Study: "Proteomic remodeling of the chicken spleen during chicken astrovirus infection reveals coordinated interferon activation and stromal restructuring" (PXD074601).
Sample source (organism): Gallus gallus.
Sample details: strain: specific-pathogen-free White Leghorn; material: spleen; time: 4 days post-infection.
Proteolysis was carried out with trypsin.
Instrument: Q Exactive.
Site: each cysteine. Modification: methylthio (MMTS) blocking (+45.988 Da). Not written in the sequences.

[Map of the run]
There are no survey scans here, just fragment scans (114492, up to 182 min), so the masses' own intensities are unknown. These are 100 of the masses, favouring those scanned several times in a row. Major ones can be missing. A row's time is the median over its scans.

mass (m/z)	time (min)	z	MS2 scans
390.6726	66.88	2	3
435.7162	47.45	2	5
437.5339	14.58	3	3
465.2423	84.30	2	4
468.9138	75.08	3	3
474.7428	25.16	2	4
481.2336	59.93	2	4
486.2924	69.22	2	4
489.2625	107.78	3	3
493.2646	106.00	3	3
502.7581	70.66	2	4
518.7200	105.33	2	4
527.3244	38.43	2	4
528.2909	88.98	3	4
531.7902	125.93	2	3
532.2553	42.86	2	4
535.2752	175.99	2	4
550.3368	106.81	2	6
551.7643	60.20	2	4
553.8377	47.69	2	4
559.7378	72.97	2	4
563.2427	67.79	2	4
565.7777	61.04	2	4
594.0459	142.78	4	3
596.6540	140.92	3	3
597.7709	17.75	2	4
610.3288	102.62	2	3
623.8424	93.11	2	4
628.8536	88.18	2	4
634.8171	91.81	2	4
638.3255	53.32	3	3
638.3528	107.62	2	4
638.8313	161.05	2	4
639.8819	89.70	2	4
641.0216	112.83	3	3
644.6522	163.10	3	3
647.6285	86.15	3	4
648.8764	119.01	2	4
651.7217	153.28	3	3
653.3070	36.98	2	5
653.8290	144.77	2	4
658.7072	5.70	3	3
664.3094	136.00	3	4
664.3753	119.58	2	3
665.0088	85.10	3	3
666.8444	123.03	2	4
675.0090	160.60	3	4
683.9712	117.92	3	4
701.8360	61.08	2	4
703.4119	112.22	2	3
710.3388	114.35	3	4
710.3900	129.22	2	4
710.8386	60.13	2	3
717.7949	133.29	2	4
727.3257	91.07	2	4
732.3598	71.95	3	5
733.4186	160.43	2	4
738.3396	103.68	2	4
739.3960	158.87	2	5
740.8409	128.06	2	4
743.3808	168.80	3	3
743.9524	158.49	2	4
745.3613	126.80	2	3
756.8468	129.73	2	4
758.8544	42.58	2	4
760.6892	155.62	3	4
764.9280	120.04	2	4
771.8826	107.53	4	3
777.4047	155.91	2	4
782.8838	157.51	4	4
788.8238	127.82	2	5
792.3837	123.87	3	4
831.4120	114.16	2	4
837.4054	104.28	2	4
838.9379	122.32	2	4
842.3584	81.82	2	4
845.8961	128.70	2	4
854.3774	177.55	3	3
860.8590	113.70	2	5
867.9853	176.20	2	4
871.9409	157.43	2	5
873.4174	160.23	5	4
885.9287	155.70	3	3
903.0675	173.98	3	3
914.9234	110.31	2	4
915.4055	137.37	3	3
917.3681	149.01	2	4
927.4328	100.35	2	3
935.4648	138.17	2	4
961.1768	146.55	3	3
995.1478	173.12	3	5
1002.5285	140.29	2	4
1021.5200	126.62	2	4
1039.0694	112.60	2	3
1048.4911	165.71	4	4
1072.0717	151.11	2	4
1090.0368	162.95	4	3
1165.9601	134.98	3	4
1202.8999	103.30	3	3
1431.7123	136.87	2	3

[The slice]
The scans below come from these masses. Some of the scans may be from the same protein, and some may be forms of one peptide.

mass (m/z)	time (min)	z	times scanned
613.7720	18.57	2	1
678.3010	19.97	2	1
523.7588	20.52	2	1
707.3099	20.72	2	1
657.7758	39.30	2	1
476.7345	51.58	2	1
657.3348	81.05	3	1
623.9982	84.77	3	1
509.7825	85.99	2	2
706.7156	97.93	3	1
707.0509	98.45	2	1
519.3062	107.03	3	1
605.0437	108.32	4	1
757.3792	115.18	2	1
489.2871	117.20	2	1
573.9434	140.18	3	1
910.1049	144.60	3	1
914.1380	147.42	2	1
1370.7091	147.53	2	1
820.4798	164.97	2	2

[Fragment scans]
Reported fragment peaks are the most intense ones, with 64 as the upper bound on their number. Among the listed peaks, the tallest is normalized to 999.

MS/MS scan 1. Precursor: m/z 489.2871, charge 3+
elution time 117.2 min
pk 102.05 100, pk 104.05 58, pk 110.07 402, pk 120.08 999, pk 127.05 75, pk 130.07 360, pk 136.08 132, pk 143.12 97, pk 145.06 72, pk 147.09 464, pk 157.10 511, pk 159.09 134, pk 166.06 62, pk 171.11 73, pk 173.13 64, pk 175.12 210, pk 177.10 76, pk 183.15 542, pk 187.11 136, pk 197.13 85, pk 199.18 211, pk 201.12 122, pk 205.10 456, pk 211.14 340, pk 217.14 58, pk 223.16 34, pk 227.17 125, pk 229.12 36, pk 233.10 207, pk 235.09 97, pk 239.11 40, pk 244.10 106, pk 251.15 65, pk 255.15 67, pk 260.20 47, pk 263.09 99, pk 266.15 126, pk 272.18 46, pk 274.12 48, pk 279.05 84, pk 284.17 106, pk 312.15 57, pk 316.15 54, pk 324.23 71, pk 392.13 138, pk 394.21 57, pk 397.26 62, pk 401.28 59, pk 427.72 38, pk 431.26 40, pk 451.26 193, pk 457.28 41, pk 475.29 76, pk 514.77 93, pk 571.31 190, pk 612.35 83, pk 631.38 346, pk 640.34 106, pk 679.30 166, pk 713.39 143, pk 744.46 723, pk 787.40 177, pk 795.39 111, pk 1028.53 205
Rank 1: no confident match
Part of the spectrum fits: IPLLSDLTHQISK (3+, m/z 488.95): b2 211.14, b3 324.23, y4 475.29, y5 612.35, y6 713.39, y9 1028.53

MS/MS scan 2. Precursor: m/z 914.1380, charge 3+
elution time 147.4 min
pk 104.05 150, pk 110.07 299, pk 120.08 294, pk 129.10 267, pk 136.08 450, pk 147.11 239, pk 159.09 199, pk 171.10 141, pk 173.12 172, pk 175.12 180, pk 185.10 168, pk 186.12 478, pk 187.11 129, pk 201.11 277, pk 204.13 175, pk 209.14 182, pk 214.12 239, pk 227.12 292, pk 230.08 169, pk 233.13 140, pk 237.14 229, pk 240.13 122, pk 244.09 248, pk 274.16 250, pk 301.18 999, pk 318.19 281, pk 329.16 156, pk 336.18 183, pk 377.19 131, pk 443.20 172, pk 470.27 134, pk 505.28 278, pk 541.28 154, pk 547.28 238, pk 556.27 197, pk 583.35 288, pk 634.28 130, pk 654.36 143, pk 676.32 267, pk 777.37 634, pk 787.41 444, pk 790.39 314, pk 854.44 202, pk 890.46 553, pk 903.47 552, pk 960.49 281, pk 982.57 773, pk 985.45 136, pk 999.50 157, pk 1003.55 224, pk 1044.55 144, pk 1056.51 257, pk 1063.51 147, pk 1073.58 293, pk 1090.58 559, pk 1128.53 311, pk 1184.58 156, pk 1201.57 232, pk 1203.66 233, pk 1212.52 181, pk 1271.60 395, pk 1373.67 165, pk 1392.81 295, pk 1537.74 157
Rank 1: RNDYQLIGIQDGYLSLLTESGEVR picked at isotope +1 [confident]
Fragment annotation:
| m/z | ion |
|---|---|
| 175.12 | y1 |
| 547.28 | y5 |
| 676.32 | y6 |
| 777.37 | y7 |
| 890.46 | y8 |
| 1003.55 | y9 |
| 1090.58 | y10 |
| 1203.66 | y11 |
| 790.39 | b6 |
| 903.47 | b7 |
| 960.49 | b8 |
| 1073.58 | b9 |
| 136.08 | immonium Y |

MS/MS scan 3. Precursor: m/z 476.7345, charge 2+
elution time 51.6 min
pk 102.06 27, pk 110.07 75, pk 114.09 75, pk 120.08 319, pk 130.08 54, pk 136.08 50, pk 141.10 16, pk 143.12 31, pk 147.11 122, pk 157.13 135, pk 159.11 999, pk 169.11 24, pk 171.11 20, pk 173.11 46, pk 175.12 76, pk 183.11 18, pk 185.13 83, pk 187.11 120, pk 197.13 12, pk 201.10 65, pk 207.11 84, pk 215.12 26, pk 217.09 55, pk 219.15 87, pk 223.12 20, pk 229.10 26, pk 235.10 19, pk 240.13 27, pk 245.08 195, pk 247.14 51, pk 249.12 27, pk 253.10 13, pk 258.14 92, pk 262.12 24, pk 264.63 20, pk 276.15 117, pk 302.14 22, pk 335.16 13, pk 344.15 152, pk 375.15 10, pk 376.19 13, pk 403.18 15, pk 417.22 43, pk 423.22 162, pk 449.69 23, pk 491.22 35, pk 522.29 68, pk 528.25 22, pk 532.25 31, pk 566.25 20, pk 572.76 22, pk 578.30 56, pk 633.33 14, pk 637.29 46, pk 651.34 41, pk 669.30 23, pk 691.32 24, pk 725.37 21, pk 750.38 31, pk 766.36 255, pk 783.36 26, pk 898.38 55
Rank 1: SVDEVFEK [confident]
Fragment annotation:
| m/z | ion |
|---|---|
| 147.11 | y1 |
| 276.15 | y2 |
| 423.22 | y3 |
| 522.29 | y4 |
| 651.34 | y5 |
| 766.36 | y6 |
| 187.11 | b2 |
| 302.14 | b3 |
| 130.08 | y1-NH3 |
| 258.14 | y2-H2O |
| 633.33 | y5-H2O |
| 159.11 | a2 |
| 245.08 | int. DE |
| 247.14 | int. VF |
| 344.15 | int. VDE |
| 491.22 | int. DEVF |
| 102.06 | immonium E |
| 120.08 | immonium F |
Likely interfering peptide: ALVFVDNHDNQR (3+, m/z 476.57): y1 175.12, b2 185.13, y3 417.22, y4 532.25, y5 669.30, y7 898.38

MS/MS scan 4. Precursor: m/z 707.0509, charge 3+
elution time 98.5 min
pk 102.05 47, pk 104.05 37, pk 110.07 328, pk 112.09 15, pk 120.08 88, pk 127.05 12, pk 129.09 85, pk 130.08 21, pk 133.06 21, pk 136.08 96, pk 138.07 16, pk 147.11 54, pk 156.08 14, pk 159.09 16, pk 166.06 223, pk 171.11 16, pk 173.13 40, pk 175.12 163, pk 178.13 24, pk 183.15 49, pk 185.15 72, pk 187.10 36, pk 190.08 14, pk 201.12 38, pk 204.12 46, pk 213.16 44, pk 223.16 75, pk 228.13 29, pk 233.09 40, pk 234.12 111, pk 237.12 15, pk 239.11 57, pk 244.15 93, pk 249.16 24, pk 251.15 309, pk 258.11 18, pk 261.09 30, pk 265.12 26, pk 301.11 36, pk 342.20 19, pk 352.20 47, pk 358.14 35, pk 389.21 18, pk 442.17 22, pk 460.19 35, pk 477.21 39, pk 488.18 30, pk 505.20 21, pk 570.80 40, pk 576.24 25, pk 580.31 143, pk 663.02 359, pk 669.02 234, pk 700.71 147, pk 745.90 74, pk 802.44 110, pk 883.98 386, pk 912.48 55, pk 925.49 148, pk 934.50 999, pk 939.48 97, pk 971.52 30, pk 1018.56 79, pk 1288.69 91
Rank 1: IHTYLQSTRPIIDLYER picked at isotope +1 [probable]
Fragment annotation:
| m/z | ion |
|---|---|
| 175.12 | y1 |
| 580.31 | y4 |
| 1018.56 | y8 |
| 745.90 | y12++ |
| 802.44 | y13++ |
| 883.98 | y14++ |
| 934.50 | y15++ |
| 669.02 | y16+++ |
| 251.15 | b2 |
| 352.20 | b3 |
| 925.49 | y15-H2O++ |
| 223.16 | a2 |
| 700.71 | precursor-H2O+++ |
| 237.12 | int. TY-CO |
| 239.11 | int. HT |
| 265.12 | int. TY |
| 342.20 | int. IID |
| 102.05 | immonium E |
| 110.07 | immonium H |
| 112.09 | immonium R-NH3 |
| 136.08 | immonium Y |

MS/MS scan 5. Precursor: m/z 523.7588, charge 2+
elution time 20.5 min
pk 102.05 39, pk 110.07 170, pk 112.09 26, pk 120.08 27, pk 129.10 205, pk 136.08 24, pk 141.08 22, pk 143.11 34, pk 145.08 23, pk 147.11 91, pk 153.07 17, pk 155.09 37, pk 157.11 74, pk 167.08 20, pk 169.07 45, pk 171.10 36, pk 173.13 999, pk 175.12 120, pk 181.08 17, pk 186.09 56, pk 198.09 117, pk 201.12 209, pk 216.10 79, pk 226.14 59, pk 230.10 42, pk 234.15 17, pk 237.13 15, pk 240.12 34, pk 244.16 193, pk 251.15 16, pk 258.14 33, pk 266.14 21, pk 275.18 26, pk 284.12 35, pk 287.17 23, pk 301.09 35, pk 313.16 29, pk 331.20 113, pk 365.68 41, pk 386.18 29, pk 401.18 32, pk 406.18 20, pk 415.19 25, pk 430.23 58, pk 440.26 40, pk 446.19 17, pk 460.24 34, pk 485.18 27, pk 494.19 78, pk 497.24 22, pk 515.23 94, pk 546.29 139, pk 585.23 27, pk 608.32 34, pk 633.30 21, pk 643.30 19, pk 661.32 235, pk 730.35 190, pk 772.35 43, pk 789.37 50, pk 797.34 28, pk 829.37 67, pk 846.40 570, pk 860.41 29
Rank 1: SLGQDGGTSPK [probable]
Fragment annotation:
| m/z | ion |
|---|---|
| 147.11 | y1 |
| 331.20 | y3 |
| 546.29 | y6 |
| 661.32 | y7 |
| 789.37 | y8 |
| 846.40 | y9 |
| 201.12 | b2 |
| 258.14 | b3 |
| 643.30 | y7-H2O |
| 772.35 | y8-NH3 |
| 386.18 | y8-H2O++ |
| 829.37 | y9-NH3 |
| 415.19 | y9-NH3++ |
| 173.13 | a2 |
| 186.09 | int. GQ |
| 216.10 | int. GGT |

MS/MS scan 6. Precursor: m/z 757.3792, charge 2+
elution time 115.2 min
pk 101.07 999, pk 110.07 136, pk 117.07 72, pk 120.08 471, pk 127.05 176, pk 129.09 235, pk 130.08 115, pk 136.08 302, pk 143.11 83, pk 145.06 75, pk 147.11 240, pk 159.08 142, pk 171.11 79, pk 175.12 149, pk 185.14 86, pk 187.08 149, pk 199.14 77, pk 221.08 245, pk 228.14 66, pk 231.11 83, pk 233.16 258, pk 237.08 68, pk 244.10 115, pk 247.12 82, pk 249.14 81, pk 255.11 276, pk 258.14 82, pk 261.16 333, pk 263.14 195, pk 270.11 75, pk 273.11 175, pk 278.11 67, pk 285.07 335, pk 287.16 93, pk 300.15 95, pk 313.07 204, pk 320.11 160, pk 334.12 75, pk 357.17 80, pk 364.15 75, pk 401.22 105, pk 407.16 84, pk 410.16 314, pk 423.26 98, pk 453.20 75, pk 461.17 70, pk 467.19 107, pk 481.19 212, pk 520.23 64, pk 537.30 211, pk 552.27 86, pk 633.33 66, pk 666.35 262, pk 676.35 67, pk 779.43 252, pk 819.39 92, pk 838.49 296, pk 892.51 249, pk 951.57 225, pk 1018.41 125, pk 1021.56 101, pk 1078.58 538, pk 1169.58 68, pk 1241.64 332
Rank 1: GSQYGELIENYIK [confident]
Fragment annotation:
| m/z | ion |
|---|---|
| 147.11 | y1 |
| 423.26 | y3 |
| 537.30 | y4 |
| 666.35 | y5 |
| 779.43 | y6 |
| 892.51 | y7 |
| 1021.56 | y8 |
| 1078.58 | y9 |
| 1241.64 | y10 |
| 145.06 | b2 |
| 676.35 | y11-H2O++ |
| 127.05 | b2-H2O |
| 255.11 | b3-H2O |
| 117.07 | a2 |
| 300.15 | int. GEL |
| 407.16 | int. ENY |
| 101.07 | immonium Q |
| 136.08 | immonium Y |

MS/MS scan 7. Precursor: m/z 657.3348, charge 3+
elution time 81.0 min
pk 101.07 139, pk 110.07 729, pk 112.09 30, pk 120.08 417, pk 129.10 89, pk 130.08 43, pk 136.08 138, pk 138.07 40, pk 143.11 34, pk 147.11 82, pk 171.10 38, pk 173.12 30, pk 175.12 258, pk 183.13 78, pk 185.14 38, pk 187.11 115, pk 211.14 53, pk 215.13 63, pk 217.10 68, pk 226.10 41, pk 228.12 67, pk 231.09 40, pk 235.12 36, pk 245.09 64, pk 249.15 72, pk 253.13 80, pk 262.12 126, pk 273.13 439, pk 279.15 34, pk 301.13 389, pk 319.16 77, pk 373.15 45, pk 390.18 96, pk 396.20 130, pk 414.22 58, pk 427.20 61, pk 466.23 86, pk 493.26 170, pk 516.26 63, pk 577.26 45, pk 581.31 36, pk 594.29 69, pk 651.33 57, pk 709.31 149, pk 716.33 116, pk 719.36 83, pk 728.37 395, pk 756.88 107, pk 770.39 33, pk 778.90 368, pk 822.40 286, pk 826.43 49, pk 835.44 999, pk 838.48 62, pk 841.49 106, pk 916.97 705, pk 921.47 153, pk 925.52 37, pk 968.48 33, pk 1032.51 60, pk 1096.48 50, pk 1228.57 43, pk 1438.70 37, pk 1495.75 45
Rank 1: HYITPLMELRPNAGSDR [probable]
Fragment annotation:
| m/z | ion |
|---|---|
| 175.12 | y1 |
| 716.33 | y7 |
| 493.26 | y9++ |
| 728.37 | y13++ |
| 778.90 | y14++ |
| 835.44 | y15++ |
| 916.97 | y16++ |
| 301.13 | b2 |
| 414.22 | b3 |
| 968.48 | y9-NH3 |
| 1228.57 | y11-NH3 |
| 1438.70 | y13-NH3 |
| 770.39 | y14-NH3++ |
| 826.43 | y15-H2O++ |
| 396.20 | b3-H2O |
| 273.13 | a2 |
| 651.33 | precursor-H2O+++ |
| 110.07 | immonium H |
| 112.09 | immonium R-NH3 |
| 136.08 | immonium Y |

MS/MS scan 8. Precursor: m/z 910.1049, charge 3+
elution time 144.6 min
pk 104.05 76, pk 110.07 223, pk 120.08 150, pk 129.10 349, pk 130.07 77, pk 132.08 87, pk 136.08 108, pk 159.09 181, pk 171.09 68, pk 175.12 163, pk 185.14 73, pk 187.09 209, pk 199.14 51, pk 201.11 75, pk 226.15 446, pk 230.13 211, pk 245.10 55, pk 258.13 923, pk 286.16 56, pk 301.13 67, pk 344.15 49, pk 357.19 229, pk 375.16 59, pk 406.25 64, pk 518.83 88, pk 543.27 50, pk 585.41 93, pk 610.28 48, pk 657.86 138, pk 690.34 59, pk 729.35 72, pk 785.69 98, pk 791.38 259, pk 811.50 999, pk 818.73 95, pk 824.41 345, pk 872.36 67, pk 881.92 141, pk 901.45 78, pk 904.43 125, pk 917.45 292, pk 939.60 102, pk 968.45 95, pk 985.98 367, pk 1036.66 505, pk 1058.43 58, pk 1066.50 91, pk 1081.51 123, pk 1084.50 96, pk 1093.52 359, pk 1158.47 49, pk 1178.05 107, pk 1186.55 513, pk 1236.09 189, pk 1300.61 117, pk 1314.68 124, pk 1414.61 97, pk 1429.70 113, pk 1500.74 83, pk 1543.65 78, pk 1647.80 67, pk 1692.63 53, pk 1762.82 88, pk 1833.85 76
Rank 1: AWVWNTHADFADECPKPELLAIR [confident]
Fragment annotation:
| m/z | ion |
|---|---|
| 175.12 | y1 |
| 585.41 | y5 |
| 811.50 | y7 |
| 406.25 | y7++ |
| 939.60 | y8 |
| 1036.66 | y9 |
| 518.83 | y9++ |
| 1314.68 | y11 |
| 1429.70 | y12 |
| 1500.74 | y13 |
| 1647.80 | y14 |
| 824.41 | y14++ |
| 1762.82 | y15 |
| 881.92 | y15++ |
| 917.45 | y16++ |
| 985.98 | y17++ |
| 1093.52 | y19++ |
| 1186.55 | y20++ |
| 791.38 | y20+++ |
| 1236.09 | y21++ |
| 258.13 | b2 |
| 357.19 | b3 |
| 543.27 | b4 |
| 1414.61 | b12 |
| 1543.65 | b13 |
| 1692.63 | b14 |
| 1084.50 | y19-H2O++ |
| 1178.05 | y20-NH3++ |
| 230.13 | a2 |
| 904.43 | precursor-NH3+++ |
| 226.15 | int. PK |
| 301.13 | int. WN |
| 110.07 | immonium H |
| 120.08 | immonium F |
| 159.09 | immonium W |

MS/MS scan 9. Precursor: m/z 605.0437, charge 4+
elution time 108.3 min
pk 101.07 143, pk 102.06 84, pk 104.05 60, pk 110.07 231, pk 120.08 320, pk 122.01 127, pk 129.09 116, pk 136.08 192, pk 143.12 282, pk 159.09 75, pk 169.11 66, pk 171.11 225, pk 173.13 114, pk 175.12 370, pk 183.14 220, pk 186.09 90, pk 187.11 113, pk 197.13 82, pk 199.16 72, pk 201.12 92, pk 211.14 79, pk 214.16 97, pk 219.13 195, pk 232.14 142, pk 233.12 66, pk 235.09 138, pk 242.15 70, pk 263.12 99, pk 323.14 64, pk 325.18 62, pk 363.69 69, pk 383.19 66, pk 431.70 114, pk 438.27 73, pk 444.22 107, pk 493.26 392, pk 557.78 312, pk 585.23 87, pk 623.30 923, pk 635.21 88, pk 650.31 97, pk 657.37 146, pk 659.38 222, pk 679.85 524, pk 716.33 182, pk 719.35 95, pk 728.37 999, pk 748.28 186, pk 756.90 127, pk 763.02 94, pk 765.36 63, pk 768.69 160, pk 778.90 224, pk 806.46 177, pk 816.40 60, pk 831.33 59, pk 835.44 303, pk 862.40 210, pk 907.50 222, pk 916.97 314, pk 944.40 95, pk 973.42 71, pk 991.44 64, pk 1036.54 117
Compared with scan 7, this peptide measures about 447.16 Da heavier. Recurring here: that scan's y1, y7, y9++, y13++, y14++, y15++ and y16++. Shifted by that mass: that scan's b2 to 748.28 (b6 here).
Rank 1: ICANHYITPLMELRPNAGSDR [confident]
Fragment annotation:
| m/z | ion |
|---|---|
| 175.12 | y1 |
| 716.33 | y7 |
| 493.26 | y9++ |
| 557.78 | y10++ |
| 623.30 | y11++ |
| 679.85 | y12++ |
| 728.37 | y13++ |
| 778.90 | y14++ |
| 835.44 | y15++ |
| 916.97 | y16++ |
| 768.69 | y20+++ |
| 585.23 | b5 |
| 748.28 | b6 |
| 944.40 | b8-H2O |
| 235.09 | a2 |
| 186.09 | int. AN |
| 211.14 | int. PL |
| 323.14 | int. ANH |
| 102.06 | immonium E |
| 104.05 | immonium M |
| 110.07 | immonium H |
| 136.08 | immonium Y |
Likely interfering peptide: GLETFSQLVGR (2+, m/z 603.83): b2 171.11, y6 659.38, y7 806.46, y8 907.50, y9 1036.54

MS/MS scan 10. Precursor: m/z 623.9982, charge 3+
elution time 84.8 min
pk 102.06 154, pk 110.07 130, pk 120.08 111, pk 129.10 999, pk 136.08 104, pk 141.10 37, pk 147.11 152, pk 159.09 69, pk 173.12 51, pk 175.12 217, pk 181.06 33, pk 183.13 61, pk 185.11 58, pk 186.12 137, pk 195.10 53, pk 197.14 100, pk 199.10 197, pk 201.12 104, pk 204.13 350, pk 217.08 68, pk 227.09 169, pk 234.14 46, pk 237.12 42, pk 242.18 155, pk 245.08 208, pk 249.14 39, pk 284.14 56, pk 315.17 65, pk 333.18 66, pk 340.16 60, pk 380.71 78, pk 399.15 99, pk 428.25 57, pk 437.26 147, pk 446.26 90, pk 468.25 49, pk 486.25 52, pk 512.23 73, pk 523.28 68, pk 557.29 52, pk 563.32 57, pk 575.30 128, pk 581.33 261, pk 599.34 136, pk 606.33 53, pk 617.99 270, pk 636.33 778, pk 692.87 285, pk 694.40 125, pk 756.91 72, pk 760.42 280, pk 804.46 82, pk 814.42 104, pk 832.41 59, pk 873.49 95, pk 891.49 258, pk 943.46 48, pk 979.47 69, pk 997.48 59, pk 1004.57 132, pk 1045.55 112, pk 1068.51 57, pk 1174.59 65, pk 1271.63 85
Rank 1: EDLKLPEGDLGKEIEGK [confident]
Fragment annotation:
| m/z | ion |
|---|---|
| 147.11 | y1 |
| 204.13 | y2 |
| 333.18 | y3 |
| 446.26 | y4 |
| 575.30 | y5 |
| 760.42 | y7 |
| 380.71 | y7++ |
| 873.49 | y8 |
| 437.26 | y8++ |
| 1045.55 | y10 |
| 523.28 | y10++ |
| 1174.59 | y11 |
| 1271.63 | y12 |
| 636.33 | y12++ |
| 692.87 | y13++ |
| 756.91 | y14++ |
| 245.08 | b2 |
| 486.25 | b4 |
| 599.34 | b5 |
| 997.48 | b9 |
| 129.10 | y1-H2O |
| 186.12 | y2-H2O |
| 315.17 | y3-H2O |
| 428.25 | y4-H2O |
| 557.29 | y5-H2O |
| 804.46 | y15-H2O++ |
| 340.16 | b3-H2O |
| 468.25 | b4-H2O |
| 581.33 | b5-H2O |
| 979.47 | b9-H2O |
| 102.06 | a1 |
| 217.08 | a2 |
| 617.99 | precursor-H2O+++ |
| 399.15 | int. PEGD |
| 512.23 | int. PEGDL |

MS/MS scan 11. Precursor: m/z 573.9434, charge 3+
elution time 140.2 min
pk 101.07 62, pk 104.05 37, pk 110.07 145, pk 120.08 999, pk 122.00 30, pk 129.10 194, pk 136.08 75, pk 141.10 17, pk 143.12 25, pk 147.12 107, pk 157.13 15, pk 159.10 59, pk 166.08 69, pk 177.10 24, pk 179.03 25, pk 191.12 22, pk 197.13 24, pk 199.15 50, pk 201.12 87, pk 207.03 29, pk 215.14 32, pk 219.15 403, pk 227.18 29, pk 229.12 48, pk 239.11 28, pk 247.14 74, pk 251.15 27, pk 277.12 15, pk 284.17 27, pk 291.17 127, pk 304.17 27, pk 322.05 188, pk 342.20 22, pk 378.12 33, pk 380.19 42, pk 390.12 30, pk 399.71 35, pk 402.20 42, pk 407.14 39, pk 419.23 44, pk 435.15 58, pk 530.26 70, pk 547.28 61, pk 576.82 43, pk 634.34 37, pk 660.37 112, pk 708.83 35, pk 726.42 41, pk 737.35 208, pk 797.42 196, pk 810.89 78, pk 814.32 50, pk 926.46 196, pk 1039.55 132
Rank 1: VFGCDLLEHLQQSGK [confident]
Fragment annotation:
| m/z | ion |
|---|---|
| 291.17 | y3 |
| 419.23 | y4 |
| 547.28 | y5 |
| 660.37 | y6 |
| 797.42 | y7 |
| 926.46 | y8 |
| 1039.55 | y9 |
| 576.82 | y10++ |
| 634.34 | y11++ |
| 708.83 | y12++ |
| 737.35 | y13++ |
| 810.89 | y14++ |
| 247.14 | b2 |
| 304.17 | b3 |
| 402.20 | y4-NH3 |
| 530.26 | y5-NH3 |
| 219.15 | a2 |
| 179.03 | int. GC-CO |
| 201.12 | int. DL-CO |
| 207.03 | int. GC |
| 227.18 | int. LL |
| 229.12 | int. DL |
| 251.15 | int. HL |
| 322.05 | int. GCD |
| 342.20 | int. DLL |
| 378.12 | int. CDL |
| 380.19 | int. LEH |
| 101.07 | immonium Q |
| 110.07 | immonium H |
| 120.08 | immonium F |

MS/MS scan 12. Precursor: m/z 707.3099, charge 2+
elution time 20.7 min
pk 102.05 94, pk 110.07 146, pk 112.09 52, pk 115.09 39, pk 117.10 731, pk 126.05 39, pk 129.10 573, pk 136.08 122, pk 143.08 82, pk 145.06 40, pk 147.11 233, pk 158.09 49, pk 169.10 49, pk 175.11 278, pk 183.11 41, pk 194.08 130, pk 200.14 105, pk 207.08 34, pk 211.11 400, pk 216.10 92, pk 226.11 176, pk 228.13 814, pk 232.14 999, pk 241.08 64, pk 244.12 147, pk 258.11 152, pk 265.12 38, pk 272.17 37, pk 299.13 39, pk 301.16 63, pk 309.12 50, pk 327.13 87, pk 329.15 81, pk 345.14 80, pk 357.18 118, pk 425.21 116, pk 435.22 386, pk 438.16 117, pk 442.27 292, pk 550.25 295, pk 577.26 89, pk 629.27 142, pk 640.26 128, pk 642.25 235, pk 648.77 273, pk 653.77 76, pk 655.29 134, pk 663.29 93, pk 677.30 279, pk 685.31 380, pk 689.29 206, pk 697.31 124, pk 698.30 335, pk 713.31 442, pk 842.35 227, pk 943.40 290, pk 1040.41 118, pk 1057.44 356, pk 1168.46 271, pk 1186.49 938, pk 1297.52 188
Rank 1: VQENTEYDSSNK [confident]
Fragment annotation:
| m/z | ion |
|---|---|
| 435.22 | y4 |
| 550.25 | y5 |
| 713.31 | y6 |
| 842.35 | y7 |
| 943.40 | y8 |
| 1057.44 | y9 |
| 1186.49 | y10 |
| 228.13 | b2 |
| 357.18 | b3 |
| 1040.41 | y9-NH3 |
| 1297.52 | y11-NH3 |
| 648.77 | y11-H2O++ |
| 211.11 | b2-NH3 |
| 200.14 | a2 |
| 698.30 | precursor-H2O++ |
| 216.10 | int. NT |
| 258.11 | int. QE |
| 136.08 | immonium Y |

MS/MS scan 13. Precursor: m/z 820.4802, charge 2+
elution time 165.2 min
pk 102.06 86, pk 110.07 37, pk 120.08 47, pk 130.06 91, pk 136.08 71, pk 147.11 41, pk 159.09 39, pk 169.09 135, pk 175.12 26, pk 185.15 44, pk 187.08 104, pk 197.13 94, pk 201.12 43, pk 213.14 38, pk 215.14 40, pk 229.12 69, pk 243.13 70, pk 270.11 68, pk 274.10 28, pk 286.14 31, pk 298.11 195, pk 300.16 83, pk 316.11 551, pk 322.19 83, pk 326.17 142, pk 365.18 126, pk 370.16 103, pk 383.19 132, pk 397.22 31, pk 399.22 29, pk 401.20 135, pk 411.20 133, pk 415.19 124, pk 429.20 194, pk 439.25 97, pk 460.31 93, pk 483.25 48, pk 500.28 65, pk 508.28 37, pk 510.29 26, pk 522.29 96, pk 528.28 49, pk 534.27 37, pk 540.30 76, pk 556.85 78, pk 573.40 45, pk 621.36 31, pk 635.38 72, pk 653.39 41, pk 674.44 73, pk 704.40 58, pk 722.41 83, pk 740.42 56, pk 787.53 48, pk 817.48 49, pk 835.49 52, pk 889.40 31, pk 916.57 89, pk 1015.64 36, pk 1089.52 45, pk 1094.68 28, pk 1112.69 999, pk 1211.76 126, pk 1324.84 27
Rank 1: EGEIVPVEITISLLK [confident]
Fragment annotation:
| m/z | ion |
|---|---|
| 147.11 | y1 |
| 460.31 | y4 |
| 573.40 | y5 |
| 674.44 | y6 |
| 787.53 | y7 |
| 916.57 | y8 |
| 1015.64 | y9 |
| 1112.69 | y10 |
| 556.85 | y10++ |
| 1211.76 | y11 |
| 1324.84 | y12 |
| 316.11 | b3 |
| 429.20 | b4 |
| 1094.68 | y10-H2O |
| 298.11 | b3-H2O |
| 102.06 | a1 |
| 401.20 | a4 |
| 197.13 | int. VP |
| 201.12 | int. IS |
| 215.14 | int. IT |
| 229.12 | int. VE |
| 243.13 | int. EI |
| 326.17 | int. PVE |
| 399.22 | int. GEIV |
| 439.25 | int. EIVP |
| 653.39 | int. PVEITI |

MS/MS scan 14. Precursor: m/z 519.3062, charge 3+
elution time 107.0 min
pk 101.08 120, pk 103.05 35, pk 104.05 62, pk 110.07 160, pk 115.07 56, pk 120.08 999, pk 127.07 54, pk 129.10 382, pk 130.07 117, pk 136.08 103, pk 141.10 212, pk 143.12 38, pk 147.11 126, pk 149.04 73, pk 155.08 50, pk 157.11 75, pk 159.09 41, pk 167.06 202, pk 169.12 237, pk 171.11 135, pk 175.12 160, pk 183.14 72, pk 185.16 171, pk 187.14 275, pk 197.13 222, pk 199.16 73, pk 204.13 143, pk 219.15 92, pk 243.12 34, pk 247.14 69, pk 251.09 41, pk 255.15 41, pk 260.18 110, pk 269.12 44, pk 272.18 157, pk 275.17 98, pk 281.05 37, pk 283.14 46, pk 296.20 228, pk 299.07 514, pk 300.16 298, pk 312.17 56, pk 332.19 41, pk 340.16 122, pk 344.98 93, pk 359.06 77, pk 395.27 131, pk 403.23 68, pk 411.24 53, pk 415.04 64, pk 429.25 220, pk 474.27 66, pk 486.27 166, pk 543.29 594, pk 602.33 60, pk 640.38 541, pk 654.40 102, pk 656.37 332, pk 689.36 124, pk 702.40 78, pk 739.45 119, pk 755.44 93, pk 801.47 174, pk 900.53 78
Rank 1: MKPVVVFVLGGPGAGK [confident]
Fragment annotation:
| m/z | ion |
|---|---|
| 147.11 | y1 |
| 204.13 | y2 |
| 275.17 | y3 |
| 332.19 | y4 |
| 429.25 | y5 |
| 486.27 | y6 |
| 543.29 | y7 |
| 656.37 | y8 |
| 755.44 | y9 |
| 654.40 | b6 |
| 801.47 | b7 |
| 640.38 | y14-NH3++ |
| 269.12 | int. GGPG |
| 283.14 | int. GPGA |
| 296.20 | int. PVV |
| 395.27 | int. PVVV |
| 104.05 | immonium M |
| 120.08 | immonium F |

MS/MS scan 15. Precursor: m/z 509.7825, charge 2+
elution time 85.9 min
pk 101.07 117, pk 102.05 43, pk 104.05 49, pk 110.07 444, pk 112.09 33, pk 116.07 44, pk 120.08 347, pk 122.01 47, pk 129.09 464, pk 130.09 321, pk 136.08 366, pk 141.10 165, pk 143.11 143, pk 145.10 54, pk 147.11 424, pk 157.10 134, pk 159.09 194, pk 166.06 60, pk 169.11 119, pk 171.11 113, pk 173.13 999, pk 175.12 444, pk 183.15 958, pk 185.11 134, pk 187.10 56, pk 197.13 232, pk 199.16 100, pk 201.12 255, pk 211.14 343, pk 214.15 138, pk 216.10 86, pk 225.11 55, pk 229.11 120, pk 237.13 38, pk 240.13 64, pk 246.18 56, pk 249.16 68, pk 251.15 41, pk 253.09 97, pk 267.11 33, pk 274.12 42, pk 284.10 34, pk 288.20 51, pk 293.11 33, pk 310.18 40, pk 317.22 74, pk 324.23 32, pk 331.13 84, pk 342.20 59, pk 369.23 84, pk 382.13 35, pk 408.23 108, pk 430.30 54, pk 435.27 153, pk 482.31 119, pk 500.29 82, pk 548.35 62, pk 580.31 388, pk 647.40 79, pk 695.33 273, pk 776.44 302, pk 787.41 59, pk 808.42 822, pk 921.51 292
Rank 1: PIIDLYER [confident]
Fragment annotation:
| m/z | ion |
|---|---|
| 175.12 | y1 |
| 580.31 | y4 |
| 695.33 | y5 |
| 808.42 | y6 |
| 921.51 | y7 |
| 211.14 | b2 |
| 324.23 | b3 |
| 183.15 | a2 |
| 342.20 | int. IID |
| 112.09 | immonium R-NH3 |
| 136.08 | immonium Y |

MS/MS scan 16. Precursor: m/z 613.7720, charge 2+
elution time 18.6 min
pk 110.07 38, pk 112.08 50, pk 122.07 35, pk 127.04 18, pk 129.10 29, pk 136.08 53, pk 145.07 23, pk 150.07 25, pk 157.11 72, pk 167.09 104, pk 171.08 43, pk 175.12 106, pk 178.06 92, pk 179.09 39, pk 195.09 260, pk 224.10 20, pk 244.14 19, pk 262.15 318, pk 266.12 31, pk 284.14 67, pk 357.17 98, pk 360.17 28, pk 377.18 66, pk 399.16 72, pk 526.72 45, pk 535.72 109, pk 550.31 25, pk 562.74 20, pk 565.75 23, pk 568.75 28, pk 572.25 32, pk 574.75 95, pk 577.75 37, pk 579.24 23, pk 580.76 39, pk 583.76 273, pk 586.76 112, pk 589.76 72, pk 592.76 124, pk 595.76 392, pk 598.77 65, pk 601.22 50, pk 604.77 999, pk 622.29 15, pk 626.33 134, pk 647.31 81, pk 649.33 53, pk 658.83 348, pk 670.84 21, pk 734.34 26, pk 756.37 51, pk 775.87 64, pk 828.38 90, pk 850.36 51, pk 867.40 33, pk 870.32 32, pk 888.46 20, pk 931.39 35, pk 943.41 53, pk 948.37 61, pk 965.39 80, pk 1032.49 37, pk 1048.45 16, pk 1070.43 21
Rank 1: unknown

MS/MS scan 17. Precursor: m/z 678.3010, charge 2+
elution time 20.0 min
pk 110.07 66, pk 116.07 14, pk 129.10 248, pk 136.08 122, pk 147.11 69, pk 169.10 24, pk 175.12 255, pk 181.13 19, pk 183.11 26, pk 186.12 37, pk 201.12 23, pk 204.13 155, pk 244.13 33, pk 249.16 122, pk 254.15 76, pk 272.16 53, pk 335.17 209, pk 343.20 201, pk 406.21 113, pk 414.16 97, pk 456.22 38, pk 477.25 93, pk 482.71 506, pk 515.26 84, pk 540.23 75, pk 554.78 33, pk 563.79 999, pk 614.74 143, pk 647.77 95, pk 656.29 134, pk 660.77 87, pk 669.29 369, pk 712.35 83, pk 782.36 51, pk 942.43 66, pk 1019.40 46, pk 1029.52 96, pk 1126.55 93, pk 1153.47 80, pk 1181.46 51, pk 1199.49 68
Rank 1: no peptide assigned

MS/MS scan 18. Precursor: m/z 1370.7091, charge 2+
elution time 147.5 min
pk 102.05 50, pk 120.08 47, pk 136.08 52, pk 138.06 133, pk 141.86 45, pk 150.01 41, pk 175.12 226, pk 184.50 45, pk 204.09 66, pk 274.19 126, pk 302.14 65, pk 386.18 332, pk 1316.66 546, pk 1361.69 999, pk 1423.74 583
Rank 1: RNDYQLIGIQDGYLSLLTESGEVR picked at isotope +1 [possible]
Fragment annotation:
| m/z | ion |
|---|---|
| 175.12 | y1 |
| 274.19 | y2 |
| 1423.74 | y13 |
| 386.18 | b3 |
| 1316.66 | b11 |
| 1361.69 | precursor-NH3++ |
| 102.05 | immonium E |
| 136.08 | immonium Y |

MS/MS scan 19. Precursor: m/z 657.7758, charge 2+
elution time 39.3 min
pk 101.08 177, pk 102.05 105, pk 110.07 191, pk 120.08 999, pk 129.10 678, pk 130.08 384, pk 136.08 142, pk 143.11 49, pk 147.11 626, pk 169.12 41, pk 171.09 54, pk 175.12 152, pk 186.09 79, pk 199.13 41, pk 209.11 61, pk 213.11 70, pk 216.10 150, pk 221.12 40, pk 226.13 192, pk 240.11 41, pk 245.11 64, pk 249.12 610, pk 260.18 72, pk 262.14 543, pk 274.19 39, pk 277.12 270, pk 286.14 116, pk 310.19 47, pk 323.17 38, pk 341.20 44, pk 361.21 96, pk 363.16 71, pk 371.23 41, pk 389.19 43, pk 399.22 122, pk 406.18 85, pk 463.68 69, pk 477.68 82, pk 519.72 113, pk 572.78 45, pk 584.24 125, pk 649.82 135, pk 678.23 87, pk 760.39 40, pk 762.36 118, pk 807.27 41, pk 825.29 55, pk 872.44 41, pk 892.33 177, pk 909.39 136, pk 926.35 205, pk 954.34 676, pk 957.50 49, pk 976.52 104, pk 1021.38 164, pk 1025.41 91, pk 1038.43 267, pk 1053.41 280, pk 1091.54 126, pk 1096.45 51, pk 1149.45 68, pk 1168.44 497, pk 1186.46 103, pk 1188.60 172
Rank 1: FEECRNEVDK [confident]
Fragment annotation:
| m/z | ion |
|---|---|
| 147.11 | y1 |
| 262.14 | y2 |
| 361.21 | y3 |
| 760.39 | y6 |
| 909.39 | y7 |
| 1038.43 | y8 |
| 519.72 | y8++ |
| 584.24 | y9++ |
| 277.12 | b2 |
| 825.29 | b6 |
| 954.34 | b7 |
| 477.68 | b7++ |
| 1053.41 | b8 |
| 1168.44 | b9 |
| 130.08 | y1-NH3 |
| 245.11 | y2-NH3 |
| 1149.45 | y9-H2O |
| 249.12 | a2 |
| 926.35 | a7 |
| 1025.41 | a8 |
| 120.08 | immonium F |

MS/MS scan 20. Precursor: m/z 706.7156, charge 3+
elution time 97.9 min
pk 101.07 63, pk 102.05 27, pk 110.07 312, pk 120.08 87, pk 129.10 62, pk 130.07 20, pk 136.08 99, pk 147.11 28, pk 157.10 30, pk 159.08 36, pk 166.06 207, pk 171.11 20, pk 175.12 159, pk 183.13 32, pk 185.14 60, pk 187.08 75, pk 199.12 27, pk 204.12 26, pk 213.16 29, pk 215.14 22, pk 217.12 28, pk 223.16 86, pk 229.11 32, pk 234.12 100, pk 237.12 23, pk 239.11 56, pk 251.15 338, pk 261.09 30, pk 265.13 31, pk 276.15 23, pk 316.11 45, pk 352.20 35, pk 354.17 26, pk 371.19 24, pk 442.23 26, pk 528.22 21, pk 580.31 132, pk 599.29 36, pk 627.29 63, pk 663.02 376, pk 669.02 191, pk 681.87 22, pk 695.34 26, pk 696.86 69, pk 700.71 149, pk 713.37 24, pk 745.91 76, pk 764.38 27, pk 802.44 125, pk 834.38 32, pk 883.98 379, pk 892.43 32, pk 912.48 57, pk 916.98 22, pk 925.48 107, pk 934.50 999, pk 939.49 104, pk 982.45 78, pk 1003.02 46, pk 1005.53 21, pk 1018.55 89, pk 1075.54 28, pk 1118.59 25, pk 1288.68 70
Compared with scan 15, the neutral mass is about 1099.57 Da heavier. Recurring here: that scan's y1, y4 and y5.
Rank 1: IHTYLQSTRPIIDLYER [confident]
Fragment annotation:
| m/z | ion |
|---|---|
| 175.12 | y1 |
| 580.31 | y4 |
| 695.34 | y5 |
| 1018.55 | y8 |
| 681.87 | y11++ |
| 745.91 | y12++ |
| 802.44 | y13++ |
| 883.98 | y14++ |
| 934.50 | y15++ |
| 1003.02 | y16++ |
| 669.02 | y16+++ |
| 251.15 | b2 |
| 352.20 | b3 |
| 925.48 | y15-H2O++ |
| 223.16 | a2 |
| 700.71 | precursor-H2O+++ |
| 239.11 | int. HT |
| 101.07 | immonium Q |
| 110.07 | immonium H |
| 136.08 | immonium Y |

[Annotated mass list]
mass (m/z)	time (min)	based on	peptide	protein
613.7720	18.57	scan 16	not assigned	-
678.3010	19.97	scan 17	not assigned	-
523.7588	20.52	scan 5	SLGQDGGTSPK	Rho GTPase activating protein 30 (A0A8V1AGK1)
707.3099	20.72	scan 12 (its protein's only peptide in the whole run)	VQENTEYDSSNK	DDX24 (rests on one peptide)
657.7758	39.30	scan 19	FEECRNEVDK	RANBP1
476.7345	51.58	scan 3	SVDEVFEK	CMPK
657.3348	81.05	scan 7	HYITPLMELRPNAGSDR	RANBP1
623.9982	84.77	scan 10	EDLKLPEGDLGKEIEGK	EIF5A2
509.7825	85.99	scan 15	PIIDLYER	CMPK
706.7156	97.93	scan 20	IHTYLQSTRPIIDLYER	CMPK
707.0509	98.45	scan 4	IHTYLQSTRPIIDLYER picked at isotope +1	CMPK
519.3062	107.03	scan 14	MKPVVVFVLGGPGAGK	CMPK
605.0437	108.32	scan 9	ICANHYITPLMELRPNAGSDR	RANBP1
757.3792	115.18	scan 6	GSQYGELIENYIK	CMPK
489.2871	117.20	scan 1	not assigned	-
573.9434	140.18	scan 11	VFGCDLLEHLQQSGK	Rho GTPase activating protein 30 (A0A8V1AGK1)
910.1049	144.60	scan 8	AWVWNTHADFADECPKPELLAIR	RANBP1
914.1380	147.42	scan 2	RNDYQLIGIQDGYLSLLTESGEVR picked at isotope +1	EIF5A2
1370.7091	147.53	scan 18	RNDYQLIGIQDGYLSLLTESGEVR picked at isotope +1 (uncertain)	EIF5A2, if the peptide is right
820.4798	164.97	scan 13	EGEIVPVEITISLLK	CMPK

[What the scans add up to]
- Scans 2 and 10: 2 peptides of Eukaryotic translation initiation factor 5A-2 (EIF5A2, Q07460). These scans cover residues 86-126 of its 153 residues. Scan 18 may belong here too.
- Scans 3, 4, 6, 13, 14, 15 and 20: 6 peptides of UMP-CMP kinase (CMPK, Q5ZKE7). These scans cover residues 1-16, 46-73, 152-168 and 180-187 of its 196 residues.
- Scans 5 and 11: 2 peptides of Rho GTPase activating protein 30 (LOC101749378, A0A8V1AGK1). These scans cover residues 22-36 and 934-944 of its 954 residues.
- Scans 7, 8, 9 and 19: 4 peptides of Ran-specific GTPase-activating protein (RANBP1, A0A8V0Z8Z7). These scans cover residues 260-303 and 317-326 of its 370 residues.